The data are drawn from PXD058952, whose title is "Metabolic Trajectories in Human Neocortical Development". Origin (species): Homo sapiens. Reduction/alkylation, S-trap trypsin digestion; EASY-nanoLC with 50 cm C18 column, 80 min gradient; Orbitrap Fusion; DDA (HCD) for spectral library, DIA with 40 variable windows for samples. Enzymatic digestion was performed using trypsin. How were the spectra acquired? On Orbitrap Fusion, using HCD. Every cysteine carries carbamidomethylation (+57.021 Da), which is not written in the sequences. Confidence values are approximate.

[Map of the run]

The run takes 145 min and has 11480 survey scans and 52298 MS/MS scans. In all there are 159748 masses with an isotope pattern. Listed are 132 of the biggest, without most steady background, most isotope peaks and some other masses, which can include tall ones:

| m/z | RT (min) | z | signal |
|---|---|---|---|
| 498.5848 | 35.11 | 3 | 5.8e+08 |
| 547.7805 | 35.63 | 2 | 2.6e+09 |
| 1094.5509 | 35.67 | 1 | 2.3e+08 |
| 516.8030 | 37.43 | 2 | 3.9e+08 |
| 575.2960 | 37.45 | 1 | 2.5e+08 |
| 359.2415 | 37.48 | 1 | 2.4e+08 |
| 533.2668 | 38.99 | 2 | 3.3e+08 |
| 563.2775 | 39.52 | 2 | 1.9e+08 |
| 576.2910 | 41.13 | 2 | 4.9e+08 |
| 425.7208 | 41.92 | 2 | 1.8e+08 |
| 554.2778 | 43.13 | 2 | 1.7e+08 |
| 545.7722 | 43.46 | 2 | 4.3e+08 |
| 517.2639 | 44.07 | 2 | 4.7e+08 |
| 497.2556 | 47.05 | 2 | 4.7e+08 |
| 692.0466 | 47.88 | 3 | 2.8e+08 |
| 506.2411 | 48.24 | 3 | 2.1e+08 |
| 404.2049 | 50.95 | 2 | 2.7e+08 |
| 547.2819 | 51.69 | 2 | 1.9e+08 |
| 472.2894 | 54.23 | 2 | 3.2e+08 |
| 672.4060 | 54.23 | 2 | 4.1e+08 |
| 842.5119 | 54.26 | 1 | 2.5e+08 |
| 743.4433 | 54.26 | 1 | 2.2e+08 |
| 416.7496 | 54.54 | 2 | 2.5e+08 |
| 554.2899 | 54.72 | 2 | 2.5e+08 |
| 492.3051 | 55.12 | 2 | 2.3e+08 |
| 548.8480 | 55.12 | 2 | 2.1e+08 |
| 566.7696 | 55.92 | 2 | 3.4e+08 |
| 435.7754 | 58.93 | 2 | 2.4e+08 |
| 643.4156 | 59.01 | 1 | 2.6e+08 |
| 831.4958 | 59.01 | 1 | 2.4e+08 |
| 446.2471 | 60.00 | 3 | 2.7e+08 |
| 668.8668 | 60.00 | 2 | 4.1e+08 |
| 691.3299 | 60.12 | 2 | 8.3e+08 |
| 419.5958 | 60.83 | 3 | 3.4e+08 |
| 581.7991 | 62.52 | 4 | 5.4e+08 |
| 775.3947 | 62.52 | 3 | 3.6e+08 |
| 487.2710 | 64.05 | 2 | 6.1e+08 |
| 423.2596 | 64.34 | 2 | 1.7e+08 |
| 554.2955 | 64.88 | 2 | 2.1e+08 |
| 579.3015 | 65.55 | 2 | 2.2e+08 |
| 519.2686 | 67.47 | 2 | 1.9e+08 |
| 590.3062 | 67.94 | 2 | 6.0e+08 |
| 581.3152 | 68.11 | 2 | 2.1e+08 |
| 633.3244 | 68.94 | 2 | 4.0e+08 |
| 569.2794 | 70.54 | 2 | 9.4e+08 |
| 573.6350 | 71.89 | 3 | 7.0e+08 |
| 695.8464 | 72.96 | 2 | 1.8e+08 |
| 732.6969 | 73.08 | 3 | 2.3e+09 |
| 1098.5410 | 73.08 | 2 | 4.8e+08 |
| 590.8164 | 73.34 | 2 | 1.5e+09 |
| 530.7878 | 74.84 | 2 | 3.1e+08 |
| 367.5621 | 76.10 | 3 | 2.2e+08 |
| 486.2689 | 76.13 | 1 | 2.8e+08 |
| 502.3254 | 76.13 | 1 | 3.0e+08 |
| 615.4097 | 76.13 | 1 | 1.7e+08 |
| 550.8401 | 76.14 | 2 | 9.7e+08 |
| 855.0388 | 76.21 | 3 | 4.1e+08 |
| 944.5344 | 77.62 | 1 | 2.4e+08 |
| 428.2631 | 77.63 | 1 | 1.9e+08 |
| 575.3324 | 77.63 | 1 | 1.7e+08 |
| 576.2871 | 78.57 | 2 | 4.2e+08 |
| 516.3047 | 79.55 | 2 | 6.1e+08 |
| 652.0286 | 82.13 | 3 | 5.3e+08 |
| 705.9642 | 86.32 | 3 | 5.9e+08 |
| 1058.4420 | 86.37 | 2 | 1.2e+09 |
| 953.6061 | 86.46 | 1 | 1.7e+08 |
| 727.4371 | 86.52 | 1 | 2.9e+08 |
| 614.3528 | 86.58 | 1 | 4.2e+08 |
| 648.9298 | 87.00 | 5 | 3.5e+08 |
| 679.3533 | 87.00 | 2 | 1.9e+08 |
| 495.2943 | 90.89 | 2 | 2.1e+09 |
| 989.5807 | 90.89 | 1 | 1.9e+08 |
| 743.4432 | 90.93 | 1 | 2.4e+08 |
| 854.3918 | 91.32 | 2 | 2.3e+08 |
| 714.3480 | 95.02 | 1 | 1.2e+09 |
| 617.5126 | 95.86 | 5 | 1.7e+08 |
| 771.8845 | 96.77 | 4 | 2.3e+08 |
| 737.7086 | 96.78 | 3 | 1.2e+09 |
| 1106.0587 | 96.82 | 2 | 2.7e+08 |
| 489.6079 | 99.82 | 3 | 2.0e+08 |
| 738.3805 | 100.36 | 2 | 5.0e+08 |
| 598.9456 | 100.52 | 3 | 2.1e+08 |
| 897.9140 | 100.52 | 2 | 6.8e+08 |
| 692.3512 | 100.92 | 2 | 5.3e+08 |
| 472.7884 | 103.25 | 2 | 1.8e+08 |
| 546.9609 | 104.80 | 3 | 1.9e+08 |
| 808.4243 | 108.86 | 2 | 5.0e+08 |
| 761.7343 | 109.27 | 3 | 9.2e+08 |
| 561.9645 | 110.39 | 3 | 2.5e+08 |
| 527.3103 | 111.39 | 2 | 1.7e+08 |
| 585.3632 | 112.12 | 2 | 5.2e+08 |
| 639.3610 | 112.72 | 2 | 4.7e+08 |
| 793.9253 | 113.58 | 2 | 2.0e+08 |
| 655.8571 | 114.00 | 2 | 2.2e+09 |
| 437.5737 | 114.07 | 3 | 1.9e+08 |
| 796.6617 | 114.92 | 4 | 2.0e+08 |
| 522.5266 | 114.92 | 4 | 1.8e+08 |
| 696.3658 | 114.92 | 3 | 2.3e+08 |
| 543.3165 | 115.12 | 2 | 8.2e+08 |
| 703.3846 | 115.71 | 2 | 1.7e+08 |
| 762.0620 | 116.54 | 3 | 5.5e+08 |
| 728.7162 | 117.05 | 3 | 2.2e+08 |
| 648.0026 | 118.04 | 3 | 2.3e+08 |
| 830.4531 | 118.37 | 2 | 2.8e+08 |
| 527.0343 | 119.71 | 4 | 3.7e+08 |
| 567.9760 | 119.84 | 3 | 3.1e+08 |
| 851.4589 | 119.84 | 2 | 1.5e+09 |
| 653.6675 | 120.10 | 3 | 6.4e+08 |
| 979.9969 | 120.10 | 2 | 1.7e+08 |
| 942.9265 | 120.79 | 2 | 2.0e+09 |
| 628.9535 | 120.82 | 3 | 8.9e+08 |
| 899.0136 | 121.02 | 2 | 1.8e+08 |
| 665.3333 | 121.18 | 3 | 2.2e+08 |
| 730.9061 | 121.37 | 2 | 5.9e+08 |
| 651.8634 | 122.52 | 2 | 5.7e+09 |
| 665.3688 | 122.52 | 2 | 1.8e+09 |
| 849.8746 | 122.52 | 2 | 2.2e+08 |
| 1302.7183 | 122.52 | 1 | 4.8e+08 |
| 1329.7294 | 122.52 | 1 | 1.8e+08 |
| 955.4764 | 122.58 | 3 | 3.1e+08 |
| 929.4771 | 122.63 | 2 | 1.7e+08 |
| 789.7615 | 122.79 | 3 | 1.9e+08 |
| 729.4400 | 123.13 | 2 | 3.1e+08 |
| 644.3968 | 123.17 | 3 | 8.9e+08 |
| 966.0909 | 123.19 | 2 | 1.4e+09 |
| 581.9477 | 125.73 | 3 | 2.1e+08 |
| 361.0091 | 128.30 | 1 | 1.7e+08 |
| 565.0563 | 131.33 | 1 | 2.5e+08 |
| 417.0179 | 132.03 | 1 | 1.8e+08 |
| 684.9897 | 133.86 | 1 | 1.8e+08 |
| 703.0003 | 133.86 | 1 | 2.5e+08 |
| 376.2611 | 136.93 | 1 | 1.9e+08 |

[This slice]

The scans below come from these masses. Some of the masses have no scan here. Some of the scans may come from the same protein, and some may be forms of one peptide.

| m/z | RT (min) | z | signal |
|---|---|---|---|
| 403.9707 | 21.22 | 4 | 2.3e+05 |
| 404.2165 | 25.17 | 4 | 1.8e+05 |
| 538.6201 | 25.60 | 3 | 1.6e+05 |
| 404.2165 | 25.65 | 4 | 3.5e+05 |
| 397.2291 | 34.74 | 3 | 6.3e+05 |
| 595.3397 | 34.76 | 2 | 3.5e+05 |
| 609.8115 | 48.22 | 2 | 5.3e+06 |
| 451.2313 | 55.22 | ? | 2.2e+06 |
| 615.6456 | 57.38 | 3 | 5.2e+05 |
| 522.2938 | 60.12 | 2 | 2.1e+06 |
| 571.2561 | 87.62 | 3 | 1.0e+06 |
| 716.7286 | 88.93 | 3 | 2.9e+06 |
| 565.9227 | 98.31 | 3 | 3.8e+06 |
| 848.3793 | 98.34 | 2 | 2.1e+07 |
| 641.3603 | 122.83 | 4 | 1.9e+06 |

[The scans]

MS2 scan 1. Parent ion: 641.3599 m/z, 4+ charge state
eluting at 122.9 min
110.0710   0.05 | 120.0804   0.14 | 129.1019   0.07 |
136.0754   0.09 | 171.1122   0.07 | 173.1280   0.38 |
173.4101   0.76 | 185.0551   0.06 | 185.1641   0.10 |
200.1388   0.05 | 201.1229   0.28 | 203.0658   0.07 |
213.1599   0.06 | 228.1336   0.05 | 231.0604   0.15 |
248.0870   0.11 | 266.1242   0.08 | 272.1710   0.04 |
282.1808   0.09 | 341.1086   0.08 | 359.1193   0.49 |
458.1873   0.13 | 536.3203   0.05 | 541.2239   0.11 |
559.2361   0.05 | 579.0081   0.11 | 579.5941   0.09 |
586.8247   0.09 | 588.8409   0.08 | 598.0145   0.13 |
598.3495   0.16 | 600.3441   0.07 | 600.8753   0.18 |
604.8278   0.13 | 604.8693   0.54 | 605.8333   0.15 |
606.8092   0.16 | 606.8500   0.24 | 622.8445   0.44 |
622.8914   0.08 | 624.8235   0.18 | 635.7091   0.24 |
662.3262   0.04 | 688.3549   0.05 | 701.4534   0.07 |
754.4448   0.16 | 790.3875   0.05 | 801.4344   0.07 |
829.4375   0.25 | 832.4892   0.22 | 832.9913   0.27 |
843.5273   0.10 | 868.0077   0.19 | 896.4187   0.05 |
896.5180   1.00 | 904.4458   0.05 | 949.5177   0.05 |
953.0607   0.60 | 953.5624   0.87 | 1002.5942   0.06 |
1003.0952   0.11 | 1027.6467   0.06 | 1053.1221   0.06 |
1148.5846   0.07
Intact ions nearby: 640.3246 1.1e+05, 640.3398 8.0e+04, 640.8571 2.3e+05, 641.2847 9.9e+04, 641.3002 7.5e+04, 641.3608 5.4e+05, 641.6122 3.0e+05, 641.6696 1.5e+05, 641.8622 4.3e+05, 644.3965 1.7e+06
Peak annotations:
| m/z | ion |
|---|---|
| 110.0710 | Imm-H |
| 129.1019 | y1-18 |
| 203.0658 | a2 |
| 228.1336 | internal-AGV |
| 231.0604 | b2 |
| 341.1086 | b3-18 |
| 359.1193 | b3 |
| 458.1873 | b4 |
| 536.3203 | y15^3 |
| 541.2239 | b5-18 |
| 559.2361 | b5 |
| 579.0081 | y17^3 |
| 598.0145 | y18^3 |
| 598.3495 | y18^3 iso1 |
| 635.7091 | y19^3 |
| 701.4534 | y6 |
| 754.4448 | y14^2 |
| 832.4892 | y16^2 |
| 832.9913 | y16^2 iso1 |
| 843.5273 | y8 |
| 868.0077 | y17^2 |
| 896.5180 | y18^2 |
| 953.0607 | y19^2 |
| 953.5624 | y19^2 iso1 |
| 1002.5942 | y20^2 |
| 1003.0952 | y20^2 iso1 |
| 1027.6467 | y10 |
| 1053.1221 | y21^2 |
ID: DDQVTVIGAGVTLHEALAAAELLKK (0.99)

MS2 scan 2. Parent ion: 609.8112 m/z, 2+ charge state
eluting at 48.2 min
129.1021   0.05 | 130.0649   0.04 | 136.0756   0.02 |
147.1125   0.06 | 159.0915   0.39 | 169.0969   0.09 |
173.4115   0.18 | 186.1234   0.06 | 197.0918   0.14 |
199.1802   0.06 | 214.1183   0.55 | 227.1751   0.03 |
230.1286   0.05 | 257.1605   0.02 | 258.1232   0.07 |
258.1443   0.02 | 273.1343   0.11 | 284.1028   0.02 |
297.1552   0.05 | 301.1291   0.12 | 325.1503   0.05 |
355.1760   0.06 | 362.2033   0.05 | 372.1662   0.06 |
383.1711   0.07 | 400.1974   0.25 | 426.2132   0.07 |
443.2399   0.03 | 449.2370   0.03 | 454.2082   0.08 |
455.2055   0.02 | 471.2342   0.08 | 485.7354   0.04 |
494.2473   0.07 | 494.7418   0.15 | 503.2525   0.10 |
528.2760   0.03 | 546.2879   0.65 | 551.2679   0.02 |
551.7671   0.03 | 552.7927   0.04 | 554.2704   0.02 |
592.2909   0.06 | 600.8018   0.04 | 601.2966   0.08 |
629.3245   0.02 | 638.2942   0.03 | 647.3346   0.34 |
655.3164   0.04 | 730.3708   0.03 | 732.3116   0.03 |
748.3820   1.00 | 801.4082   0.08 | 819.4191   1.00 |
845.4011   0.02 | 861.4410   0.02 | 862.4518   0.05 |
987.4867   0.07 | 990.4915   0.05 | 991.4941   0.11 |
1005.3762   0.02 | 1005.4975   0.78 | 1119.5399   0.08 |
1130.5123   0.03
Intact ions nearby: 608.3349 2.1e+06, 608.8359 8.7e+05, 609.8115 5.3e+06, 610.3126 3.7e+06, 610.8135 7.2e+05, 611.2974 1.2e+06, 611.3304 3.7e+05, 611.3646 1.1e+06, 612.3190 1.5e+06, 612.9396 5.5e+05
Peak annotations:
| m/z | ion |
|---|---|
| 129.1021 | y1-18 |
| 147.1125 | y1 |
| 159.0915 | Imm-W |
| 186.1234 | a2 |
| 197.0918 | b2-17 |
| 214.1183 | b2 |
| 230.1286 | internal-WA-28 |
| 257.1605 | y2-18 |
| 258.1232 | internal-WA |
| 258.1443 | y2-17 |
| 273.1343 | internal-NW-28 |
| 301.1291 | internal-NW |
| 362.2033 | y3 |
| 372.1662 | internal-NWA |
| 383.1711 | b3-17 |
| 400.1974 | b3 |
| 443.2399 | a4 |
| 449.2370 | y4 |
| 454.2082 | b4-17 |
| 471.2342 | b4 |
| 494.2473 | y9-18^2 |
| 494.7418 | y9-17^2 |
| 503.2525 | y9^2 |
| 528.2760 | y5-18 |
| 546.2879 | y5 |
| 551.2679 | y10-18^2 |
| 551.7671 | y10-18^2 iso1 |
| 554.2704 | b5-18 |
| 600.8018 | parent-18^2 |
| 601.2966 | parent-17^2 |
| 629.3245 | y6-18 |
| 647.3346 | y6 |
| 655.3164 | b6-18 |
| 730.3708 | y7-18 |
| 748.3820 | y7 |
| 801.4082 | y8-18 |
| 819.4191 | y8 |
| 987.4867 | y9-18 |
| 1005.4975 | y9 |
| 1119.5399 | y10 |
ID: VNWATTPSSQK (0.99)

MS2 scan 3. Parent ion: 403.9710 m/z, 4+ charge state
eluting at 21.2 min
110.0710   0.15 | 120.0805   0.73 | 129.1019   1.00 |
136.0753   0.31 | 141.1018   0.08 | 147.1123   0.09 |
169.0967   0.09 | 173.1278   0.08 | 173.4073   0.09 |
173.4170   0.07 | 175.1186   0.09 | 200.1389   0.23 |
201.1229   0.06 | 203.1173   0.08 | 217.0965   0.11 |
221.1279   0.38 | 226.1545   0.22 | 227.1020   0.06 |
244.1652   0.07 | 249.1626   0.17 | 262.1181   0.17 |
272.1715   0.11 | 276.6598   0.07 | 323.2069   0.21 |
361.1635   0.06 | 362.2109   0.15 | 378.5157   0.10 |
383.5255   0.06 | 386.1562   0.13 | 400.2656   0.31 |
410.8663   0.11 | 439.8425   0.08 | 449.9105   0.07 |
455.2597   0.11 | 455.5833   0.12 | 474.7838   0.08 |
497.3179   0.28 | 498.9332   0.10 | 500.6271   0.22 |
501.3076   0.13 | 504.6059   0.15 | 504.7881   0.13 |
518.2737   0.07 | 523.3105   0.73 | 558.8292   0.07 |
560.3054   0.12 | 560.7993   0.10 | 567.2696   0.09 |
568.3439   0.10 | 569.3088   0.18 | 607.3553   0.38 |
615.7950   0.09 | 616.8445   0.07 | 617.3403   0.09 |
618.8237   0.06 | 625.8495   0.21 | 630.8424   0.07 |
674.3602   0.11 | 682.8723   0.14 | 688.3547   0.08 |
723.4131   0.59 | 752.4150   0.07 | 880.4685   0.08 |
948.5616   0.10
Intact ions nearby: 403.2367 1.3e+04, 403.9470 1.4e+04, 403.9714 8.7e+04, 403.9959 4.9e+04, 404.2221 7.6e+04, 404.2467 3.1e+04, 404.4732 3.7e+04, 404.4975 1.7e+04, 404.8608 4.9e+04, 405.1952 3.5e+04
Peak annotations:
| m/z | ion |
|---|---|
| 110.0710 | Imm-H |
| 120.0805 | Imm-F |
| 129.1019 | y1-18 |
| 147.1123 | y1 |
| 221.1279 | a2 |
| 400.2656 | y3 |
| 455.5833 | y11^3 |
| 501.3076 | y4 |
| 504.6059 | y12^3 |
| 504.7881 | y8^2 |
| 560.3054 | y9-18^2 |
| 560.7993 | y9-17^2 |
| 569.3088 | y9^2 |
| 616.8445 | y10-18^2 |
| 617.3403 | y10-17^2 |
| 625.8495 | y10^2 |
| 674.3602 | y11-17^2 |
| 682.8723 | y11^2 |
| 752.4150 | y6 |
| 880.4685 | y7 |
ID: TFNLEKQNHTPRK (0.99)

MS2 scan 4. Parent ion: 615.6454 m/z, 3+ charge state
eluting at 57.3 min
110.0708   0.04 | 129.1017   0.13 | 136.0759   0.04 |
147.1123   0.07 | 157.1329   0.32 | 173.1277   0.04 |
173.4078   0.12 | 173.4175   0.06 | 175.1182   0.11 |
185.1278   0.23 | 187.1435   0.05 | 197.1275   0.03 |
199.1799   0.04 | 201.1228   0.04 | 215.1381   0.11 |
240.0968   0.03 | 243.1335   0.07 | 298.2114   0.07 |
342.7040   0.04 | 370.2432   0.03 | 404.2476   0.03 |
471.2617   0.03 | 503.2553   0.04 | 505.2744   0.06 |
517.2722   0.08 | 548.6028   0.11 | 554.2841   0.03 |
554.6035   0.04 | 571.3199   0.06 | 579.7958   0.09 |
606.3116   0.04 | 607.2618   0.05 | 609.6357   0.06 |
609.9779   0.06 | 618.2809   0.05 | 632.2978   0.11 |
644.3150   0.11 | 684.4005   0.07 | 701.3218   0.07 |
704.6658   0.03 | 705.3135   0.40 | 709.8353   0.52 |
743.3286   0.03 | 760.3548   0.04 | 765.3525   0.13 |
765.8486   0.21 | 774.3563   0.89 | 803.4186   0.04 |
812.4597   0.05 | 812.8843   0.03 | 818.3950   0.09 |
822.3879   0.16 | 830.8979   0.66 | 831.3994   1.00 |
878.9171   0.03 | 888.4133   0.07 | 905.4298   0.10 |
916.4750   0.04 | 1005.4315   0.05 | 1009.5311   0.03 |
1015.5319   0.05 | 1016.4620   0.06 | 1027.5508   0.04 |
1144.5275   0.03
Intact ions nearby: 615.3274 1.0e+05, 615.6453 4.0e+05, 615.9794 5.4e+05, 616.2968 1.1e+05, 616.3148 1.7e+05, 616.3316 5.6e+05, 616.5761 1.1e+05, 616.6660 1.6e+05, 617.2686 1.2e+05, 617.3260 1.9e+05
Peak annotations:
| m/z | ion |
|---|---|
| 157.1329 | a2 |
| 175.1182 | y1 |
| 185.1278 | b2 |
| 215.1381 | internal-IE-28 |
| 243.1335 | internal-IE |
| 298.2114 | b3 |
| 517.2722 | y4 |
| 579.7958 | y9^2 |
| 609.6357 | parent-18^3 |
| 632.2978 | y5 |
| 644.3150 | y10^2 |
| 701.3218 | y11-17^2 |
| 709.8353 | y11^2 |
| 743.3286 | y6-17 |
| 760.3548 | y6 |
| 765.3525 | y12-18^2 |
| 765.8486 | y12-17^2 |
| 774.3563 | y12^2 |
| 822.3879 | y13-17^2 |
| 830.8979 | y13^2 |
| 831.3994 | y13^2 iso1 |
| 888.4133 | y7 |
| 1016.4620 | y8 |
ID: ALIEMEK[+14.0157]QQQDQVDR (0.90)

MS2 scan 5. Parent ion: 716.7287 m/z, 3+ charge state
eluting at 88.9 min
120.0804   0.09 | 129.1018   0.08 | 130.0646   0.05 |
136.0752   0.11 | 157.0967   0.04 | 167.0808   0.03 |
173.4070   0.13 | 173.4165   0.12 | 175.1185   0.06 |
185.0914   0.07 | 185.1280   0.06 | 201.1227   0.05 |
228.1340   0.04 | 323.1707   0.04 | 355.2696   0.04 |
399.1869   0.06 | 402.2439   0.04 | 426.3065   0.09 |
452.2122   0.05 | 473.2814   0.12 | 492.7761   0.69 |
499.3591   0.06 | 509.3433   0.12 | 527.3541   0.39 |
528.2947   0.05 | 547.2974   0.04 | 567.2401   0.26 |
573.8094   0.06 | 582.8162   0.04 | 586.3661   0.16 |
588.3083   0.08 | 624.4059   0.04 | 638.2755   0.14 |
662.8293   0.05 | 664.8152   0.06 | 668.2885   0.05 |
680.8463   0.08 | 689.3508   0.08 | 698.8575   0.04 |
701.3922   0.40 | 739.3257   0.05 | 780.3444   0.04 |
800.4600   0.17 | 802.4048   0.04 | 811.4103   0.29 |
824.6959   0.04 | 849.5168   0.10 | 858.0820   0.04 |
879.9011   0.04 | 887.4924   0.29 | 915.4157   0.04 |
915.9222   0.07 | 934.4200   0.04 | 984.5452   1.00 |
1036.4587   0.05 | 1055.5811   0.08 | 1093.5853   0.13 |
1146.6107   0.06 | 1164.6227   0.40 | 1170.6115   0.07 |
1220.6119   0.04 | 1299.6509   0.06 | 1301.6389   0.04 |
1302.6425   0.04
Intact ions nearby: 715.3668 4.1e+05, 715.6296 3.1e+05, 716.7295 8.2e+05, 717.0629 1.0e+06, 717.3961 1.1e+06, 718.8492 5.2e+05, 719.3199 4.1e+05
Peak annotations:
| m/z | ion |
|---|---|
| 157.0967 | internal-PS-28 |
| 167.0808 | internal-PS-18 |
| 175.1185 | y1 |
| 185.0914 | internal-PS |
| 185.1280 | internal-LA |
| 228.1340 | internal-NI |
| 323.1707 | internal-PPQ |
| 355.2696 | b3 |
| 399.1869 | internal-PSVD |
| 402.2439 | y3 |
| 426.3065 | b4 |
| 452.2122 | internal-PPQE |
| 473.2814 | y4 |
| 492.7761 | y9^2 |
| 499.3591 | a5 |
| 509.3433 | b5-18 |
| 527.3541 | b5 |
| 528.2947 | y10^2 |
| 547.2974 | b10^2 |
| 567.2401 | internal-PPQED |
| 573.8094 | b11-18^2 |
| 582.8162 | b11^2 |
| 586.3661 | y5 |
| 624.4059 | b6 |
| 638.2755 | internal-PPQEDA |
| 701.3922 | y6 |
| 800.4600 | y7 |
| 802.4048 | y15-18^2 |
| 811.4103 | y15^2 |
| 849.5168 | b8 |
| 887.4924 | y8 |
| 984.5452 | y9 |
| 1055.5811 | y10 |
| 1093.5853 | b10 |
| 1146.6107 | b11-18 |
| 1164.6227 | b11 |
| 1170.6115 | y11 |
| 1299.6509 | y12 |
ID: KILATPPQEDAPSVDIANIR (0.99)

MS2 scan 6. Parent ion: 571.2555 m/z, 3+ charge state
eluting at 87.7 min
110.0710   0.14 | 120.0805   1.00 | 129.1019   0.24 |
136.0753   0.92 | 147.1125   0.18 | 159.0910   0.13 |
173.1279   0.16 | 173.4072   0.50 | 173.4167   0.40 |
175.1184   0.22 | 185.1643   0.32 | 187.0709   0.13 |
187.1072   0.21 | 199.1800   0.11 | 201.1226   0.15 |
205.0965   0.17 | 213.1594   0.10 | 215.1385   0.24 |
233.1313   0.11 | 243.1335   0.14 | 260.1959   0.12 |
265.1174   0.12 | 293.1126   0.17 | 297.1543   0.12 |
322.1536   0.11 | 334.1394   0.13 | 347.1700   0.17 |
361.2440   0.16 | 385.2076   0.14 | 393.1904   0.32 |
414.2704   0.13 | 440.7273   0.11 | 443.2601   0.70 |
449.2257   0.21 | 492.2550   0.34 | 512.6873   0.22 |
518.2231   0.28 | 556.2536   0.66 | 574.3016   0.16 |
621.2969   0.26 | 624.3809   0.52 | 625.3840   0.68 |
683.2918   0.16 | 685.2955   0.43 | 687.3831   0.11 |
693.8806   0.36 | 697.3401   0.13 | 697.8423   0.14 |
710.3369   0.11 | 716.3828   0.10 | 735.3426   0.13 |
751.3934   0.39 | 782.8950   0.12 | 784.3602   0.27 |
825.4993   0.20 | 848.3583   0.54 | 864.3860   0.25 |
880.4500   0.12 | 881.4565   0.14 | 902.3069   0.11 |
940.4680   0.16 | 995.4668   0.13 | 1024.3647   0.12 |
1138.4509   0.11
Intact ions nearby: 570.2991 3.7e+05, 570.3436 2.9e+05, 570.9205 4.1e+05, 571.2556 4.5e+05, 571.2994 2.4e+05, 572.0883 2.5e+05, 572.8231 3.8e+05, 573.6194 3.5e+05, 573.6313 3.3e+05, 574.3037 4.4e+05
Peak annotations:
| m/z | ion |
|---|---|
| 120.0805 | Imm-F |
| 136.0753 | Imm-Y |
| 175.1184 | y1 |
| 297.1543 | internal-AQP |
| 322.1536 | y2 |
| 347.1700 | b3 |
| 393.1904 | y3 |
| 492.2550 | y4-64 |
| 518.2231 | internal-PGSFE |
| 556.2536 | y4 |
| 621.2969 | y5-64 |
| 683.2918 | y11^2 |
| 685.2955 | y5 |
| 735.3426 | b7 |
| 784.3602 | y6-64 |
| 848.3583 | y6 |
| 864.3860 | b8 |
ID: FAQPGSFEYEYAM[+15.9949]R (0.99)

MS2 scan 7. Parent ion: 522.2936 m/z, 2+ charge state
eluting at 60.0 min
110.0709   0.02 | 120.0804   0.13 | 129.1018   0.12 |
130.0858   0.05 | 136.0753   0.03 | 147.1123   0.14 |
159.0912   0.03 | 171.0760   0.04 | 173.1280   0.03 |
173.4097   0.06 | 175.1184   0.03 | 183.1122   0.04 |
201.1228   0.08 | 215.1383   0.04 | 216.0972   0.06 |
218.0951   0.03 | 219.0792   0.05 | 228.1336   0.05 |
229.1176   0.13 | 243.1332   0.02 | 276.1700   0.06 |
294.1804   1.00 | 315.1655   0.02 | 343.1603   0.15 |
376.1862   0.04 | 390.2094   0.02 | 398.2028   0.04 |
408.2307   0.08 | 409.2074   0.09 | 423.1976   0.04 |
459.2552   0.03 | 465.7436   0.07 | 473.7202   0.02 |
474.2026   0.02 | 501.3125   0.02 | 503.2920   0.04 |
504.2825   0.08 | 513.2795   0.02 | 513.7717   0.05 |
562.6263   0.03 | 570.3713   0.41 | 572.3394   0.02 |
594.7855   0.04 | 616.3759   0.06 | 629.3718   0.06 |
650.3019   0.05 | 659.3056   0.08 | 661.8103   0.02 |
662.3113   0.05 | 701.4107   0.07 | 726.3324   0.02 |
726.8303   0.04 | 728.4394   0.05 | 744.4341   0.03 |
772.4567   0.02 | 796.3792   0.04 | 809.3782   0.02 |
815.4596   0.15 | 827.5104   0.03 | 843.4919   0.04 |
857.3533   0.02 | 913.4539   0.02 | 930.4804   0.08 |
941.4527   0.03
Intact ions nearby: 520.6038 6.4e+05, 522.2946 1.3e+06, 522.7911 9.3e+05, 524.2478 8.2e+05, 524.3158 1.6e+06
Peak annotations:
| m/z | ion |
|---|---|
| 129.1018 | y1-18 |
| 130.0858 | y1-17 |
| 147.1123 | y1 |
| 201.1228 | a2 |
| 229.1176 | b2 |
| 315.1655 | a3 |
| 343.1603 | b3 |
| 408.2307 | y7^2 |
| 465.7436 | y8^2 |
| 474.2026 | b4 |
| 513.2795 | parent-18^2 |
| 513.7717 | parent-17^2 |
| 570.3713 | y5 |
| 701.4107 | y6 |
| 815.4596 | y7 |
| 913.4539 | y8-17 |
| 930.4804 | y8 |
ID: LDNMPLRGK (0.90)

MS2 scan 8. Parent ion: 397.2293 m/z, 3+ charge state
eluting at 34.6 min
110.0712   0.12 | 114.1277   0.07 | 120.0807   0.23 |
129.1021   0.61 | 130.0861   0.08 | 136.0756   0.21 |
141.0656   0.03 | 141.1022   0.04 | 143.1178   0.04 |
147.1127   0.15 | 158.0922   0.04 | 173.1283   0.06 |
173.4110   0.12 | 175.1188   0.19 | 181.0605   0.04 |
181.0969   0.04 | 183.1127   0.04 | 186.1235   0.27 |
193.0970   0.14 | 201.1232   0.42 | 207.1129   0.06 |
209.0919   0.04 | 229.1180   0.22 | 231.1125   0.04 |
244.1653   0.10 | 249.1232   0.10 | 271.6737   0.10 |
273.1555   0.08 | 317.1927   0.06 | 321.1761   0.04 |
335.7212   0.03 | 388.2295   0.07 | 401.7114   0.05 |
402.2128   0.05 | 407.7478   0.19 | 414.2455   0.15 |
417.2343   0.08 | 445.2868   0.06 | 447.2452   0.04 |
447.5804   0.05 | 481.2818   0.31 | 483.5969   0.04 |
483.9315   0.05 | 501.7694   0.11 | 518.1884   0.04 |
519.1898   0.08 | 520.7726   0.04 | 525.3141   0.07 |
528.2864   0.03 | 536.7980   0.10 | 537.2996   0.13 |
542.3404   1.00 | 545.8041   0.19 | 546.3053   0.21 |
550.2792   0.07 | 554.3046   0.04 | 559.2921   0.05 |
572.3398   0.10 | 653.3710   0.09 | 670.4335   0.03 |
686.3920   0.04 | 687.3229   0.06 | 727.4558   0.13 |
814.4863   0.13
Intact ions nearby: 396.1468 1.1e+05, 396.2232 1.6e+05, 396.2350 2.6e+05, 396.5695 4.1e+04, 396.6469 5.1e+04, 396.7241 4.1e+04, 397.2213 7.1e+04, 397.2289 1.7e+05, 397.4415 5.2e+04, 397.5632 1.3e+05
Peak annotations:
| m/z | ion |
|---|---|
| 120.0807 | Imm-F |
| 129.1021 | y1-18 |
| 130.0861 | y1-17 |
| 147.1127 | y1 |
| 186.1235 | internal-GK |
| 201.1232 | a2 |
| 229.1180 | b2 |
| 271.6737 | y5^2 |
| 273.1555 | internal-SGK |
| 335.7212 | y6^2 |
| 407.7478 | y8^2 |
| 445.2868 | y4 |
| 481.2818 | y9^2 |
| 525.3141 | y5-17 |
| 536.7980 | y10-18^2 |
| 537.2996 | y10-18^2 iso1 |
| 542.3404 | y5 |
| 545.8041 | y10^2 |
| 546.3053 | y10^2 iso1 |
| 670.4335 | y6 |
| 727.4558 | y7 |
| 814.4863 | y8 |
ID: VEFSGKPAARK (0.99)

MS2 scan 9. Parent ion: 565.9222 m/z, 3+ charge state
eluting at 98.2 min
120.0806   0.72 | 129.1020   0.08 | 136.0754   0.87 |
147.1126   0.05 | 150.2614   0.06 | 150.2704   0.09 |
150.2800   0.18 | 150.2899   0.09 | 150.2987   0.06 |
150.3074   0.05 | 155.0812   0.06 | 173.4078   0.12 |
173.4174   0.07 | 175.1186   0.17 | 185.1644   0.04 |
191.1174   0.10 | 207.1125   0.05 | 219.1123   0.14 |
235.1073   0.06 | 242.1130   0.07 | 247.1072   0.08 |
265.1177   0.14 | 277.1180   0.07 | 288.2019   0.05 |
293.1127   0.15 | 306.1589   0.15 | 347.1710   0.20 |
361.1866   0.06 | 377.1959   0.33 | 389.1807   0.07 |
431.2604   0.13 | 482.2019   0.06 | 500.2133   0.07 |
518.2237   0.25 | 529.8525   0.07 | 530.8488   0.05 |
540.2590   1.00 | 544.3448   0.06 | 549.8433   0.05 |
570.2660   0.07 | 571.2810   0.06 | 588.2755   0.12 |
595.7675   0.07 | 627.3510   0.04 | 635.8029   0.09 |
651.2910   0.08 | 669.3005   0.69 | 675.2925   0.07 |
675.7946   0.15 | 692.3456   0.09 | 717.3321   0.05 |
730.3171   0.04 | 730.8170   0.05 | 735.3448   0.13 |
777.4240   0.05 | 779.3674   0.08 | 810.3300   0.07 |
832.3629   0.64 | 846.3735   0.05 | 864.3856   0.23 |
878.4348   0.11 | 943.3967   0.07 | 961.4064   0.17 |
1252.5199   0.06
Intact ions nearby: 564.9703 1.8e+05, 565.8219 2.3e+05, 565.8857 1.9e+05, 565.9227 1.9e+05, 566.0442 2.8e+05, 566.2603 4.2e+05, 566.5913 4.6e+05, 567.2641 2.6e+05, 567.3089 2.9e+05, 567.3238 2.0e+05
Relative to scan 6, the neutral mass is about 16.00 Da lighter. The peaks in common include that scan's b3, b7, b8 and y1. Shifted by that mass: scan 6's y2 to 306.1589, y3 to 377.1959, y4 to 540.2590, y5 to 669.3005, y6 to 832.3629.
Peak annotations:
| m/z | ion |
|---|---|
| 120.0806 | Imm-F |
| 136.0754 | Imm-Y |
| 155.0812 | internal-PG |
| 175.1186 | y1 |
| 191.1174 | a2 |
| 207.1125 | internal-SF-28 |
| 219.1123 | b2 |
| 235.1073 | internal-SF |
| 242.1130 | internal-PGS |
| 265.1177 | internal-EY-28 |
| 277.1180 | internal-FE |
| 293.1127 | internal-EY |
| 306.1589 | y2 |
| 347.1710 | b3 |
| 377.1959 | y3 |
| 389.1807 | internal-PGSF |
| 518.2237 | internal-PGSFE |
| 540.2590 | y4 |
| 570.2660 | b6-18 |
| 588.2755 | b6 |
| 651.2910 | y5-18 |
| 669.3005 | y5 |
| 675.2925 | y11^2 |
| 717.3321 | b7-18 |
| 730.3171 | y12-18^2 |
| 730.8170 | y12-18^2 iso1 |
| 735.3448 | b7 |
| 832.3629 | y6 |
| 846.3735 | b8-18 |
| 864.3856 | b8 |
| 943.3967 | y7-18 |
| 961.4064 | y7 |
| 1252.5199 | y10 |
ID: FAQPGSFEYEYAMR (0.99)

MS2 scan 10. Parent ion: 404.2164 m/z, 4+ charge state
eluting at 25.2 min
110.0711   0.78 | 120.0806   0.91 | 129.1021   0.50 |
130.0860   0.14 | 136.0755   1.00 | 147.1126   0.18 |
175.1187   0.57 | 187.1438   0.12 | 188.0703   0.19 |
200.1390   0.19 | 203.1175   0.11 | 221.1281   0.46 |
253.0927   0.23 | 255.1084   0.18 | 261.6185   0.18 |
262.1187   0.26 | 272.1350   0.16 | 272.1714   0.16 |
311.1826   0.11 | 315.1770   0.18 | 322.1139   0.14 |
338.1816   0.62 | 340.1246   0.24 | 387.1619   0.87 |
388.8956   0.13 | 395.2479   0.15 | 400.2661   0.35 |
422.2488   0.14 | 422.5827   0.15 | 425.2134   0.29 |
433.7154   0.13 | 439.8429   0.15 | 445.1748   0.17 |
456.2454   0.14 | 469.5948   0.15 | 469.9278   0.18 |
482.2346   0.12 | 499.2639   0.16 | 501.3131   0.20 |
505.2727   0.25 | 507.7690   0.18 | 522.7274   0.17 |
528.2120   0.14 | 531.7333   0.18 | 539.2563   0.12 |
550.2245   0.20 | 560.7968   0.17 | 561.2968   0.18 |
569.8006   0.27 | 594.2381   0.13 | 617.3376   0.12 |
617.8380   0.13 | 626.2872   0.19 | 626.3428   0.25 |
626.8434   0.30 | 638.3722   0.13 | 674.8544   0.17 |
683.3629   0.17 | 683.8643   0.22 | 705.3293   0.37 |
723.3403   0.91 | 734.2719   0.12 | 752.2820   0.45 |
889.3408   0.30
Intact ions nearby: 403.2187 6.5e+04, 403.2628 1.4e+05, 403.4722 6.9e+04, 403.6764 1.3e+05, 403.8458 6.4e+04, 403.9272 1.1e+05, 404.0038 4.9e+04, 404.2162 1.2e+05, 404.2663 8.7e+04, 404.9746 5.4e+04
Relative to scan 3, this peptide measures about 0.98 Da heavier. Shared peaks include scan 3's y1, y3 and y4. Shifted by that mass, divided by the ion's charge: scan 3's y9^2 to 569.8006, y10^2 to 626.3428, y11^2 to 683.3629.
Peak annotations:
| m/z | ion |
|---|---|
| 110.0711 | Imm-H |
| 120.0806 | Imm-F |
| 129.1021 | y1-18 |
| 130.0860 | y1-17 |
| 147.1126 | y1 |
| 221.1281 | a2 |
| 400.2661 | y3 |
| 501.3131 | y4 |
| 560.7968 | y9-18^2 |
| 561.2968 | y9-18^2 iso1 |
| 569.8006 | y9^2 |
| 617.3376 | y10-18^2 |
| 617.8380 | y10-18^2 iso1 |
| 626.3428 | y10^2 |
| 626.8434 | y10^2 iso1 |
| 638.3722 | y5 |
| 674.8544 | y11-17^2 |
| 683.3629 | y11^2 |
| 683.8643 | y11^2 iso1 |
ID: TFNLEKQN[+0.9840]HTPRK (0.75); or TFNLEKQ[+0.9840]NHTPRK (0.20)

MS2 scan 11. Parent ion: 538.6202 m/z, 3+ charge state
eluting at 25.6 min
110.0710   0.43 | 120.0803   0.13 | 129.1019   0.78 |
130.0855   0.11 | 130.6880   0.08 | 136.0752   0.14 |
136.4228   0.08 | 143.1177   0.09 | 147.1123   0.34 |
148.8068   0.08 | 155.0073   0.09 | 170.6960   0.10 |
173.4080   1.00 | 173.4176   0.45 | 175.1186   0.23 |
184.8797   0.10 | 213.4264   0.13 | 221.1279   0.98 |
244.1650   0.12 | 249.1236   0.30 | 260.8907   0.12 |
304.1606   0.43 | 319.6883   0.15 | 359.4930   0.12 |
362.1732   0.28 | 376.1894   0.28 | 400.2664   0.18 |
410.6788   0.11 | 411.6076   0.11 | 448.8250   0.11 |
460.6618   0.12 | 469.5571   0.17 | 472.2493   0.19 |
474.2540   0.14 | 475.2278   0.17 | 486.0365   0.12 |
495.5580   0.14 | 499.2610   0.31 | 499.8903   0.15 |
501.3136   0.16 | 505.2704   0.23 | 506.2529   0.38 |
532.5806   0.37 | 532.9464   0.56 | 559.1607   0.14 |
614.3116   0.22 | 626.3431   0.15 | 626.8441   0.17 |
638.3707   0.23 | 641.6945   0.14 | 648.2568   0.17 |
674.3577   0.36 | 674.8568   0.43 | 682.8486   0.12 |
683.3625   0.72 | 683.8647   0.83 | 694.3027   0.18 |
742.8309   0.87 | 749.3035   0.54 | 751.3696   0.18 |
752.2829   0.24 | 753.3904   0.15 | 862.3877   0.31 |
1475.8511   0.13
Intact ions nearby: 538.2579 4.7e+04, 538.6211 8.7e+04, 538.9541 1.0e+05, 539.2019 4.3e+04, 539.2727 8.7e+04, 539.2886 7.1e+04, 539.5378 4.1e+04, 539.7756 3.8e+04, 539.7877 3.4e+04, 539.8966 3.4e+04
Compared with scan 3, the neutral mass is about 0.98 Da heavier. Shared peaks include scan 3's y1, y3 and y4. Moved by the same mass, divided by the ion's charge: that scan's y6 to 753.3904, y8^2 to 505.2704, y10^2 to 626.3431, y11^2 to 683.3625.
Peak annotations:
| m/z | ion |
|---|---|
| 110.0710 | Imm-H |
| 120.0803 | Imm-F |
| 129.1019 | y1-18 |
| 130.0855 | y1-17 |
| 147.1123 | y1 |
| 221.1279 | a2 |
| 249.1236 | b2 |
| 319.6883 | y5^2 |
| 400.2664 | y3 |
| 501.3136 | y4 |
| 505.2704 | y8^2 |
| 532.9464 | parent-17^3 |
| 626.3431 | y10^2 |
| 626.8441 | y10^2 iso1 |
| 638.3707 | y5 |
| 674.3577 | y11-18^2 |
| 674.8568 | y11-17^2 |
| 683.3625 | y11^2 |
| 683.8647 | y11^2 iso1 |
| 753.3904 | y6 |
ID: TFNLEKQN[+0.9840]HTPRK (0.98)

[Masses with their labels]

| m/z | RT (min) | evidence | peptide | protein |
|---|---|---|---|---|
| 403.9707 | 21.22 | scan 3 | TFNLEKQNHTPRK | NONO |
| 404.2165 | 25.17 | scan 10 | TFNLEKQN[+0.9840]HTPRK (site uncertain) | NONO |
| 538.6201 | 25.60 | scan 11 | TFNLEKQN[+0.9840]HTPRK | NONO |
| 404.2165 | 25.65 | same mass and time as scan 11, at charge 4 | TFNLEKQN[+0.9840]HTPRK | NONO |
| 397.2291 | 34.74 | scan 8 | VEFSGKPAARK | NONO |
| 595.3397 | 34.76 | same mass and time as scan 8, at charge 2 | VEFSGKPAARK | NONO |
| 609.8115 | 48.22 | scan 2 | VNWATTPSSQK | TIAL1 (or a close relative) |
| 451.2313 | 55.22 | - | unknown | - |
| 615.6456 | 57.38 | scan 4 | ALIEMEK[+14.0157]QQQDQVDR | NONO |
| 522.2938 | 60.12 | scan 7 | LDNMPLRGK | NONO |
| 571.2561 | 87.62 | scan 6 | FAQPGSFEYEYAM[+15.9949]R | NONO |
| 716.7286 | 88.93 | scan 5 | KILATPPQEDAPSVDIANIR | TKT |
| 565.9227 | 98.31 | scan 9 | FAQPGSFEYEYAMR | NONO |
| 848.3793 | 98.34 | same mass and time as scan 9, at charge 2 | FAQPGSFEYEYAMR | NONO |
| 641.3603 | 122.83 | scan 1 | DDQVTVIGAGVTLHEALAAAELLKK | TKT |

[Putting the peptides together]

- Scans 1 and 5: 2 peptides of Transketolase (TKT, P29401). These scans cover residues 283-302 and 500-524 of its 623 residues.
- Scans 3, 4, 6, 7, 8, 9, 10 and 11: 5 peptides of Non-POU domain-containing octamer-binding protein (NONO, Q15233). These scans cover residues 6-18, 129-137, 193-203, 257-270 and 273-287 of its 471 residues.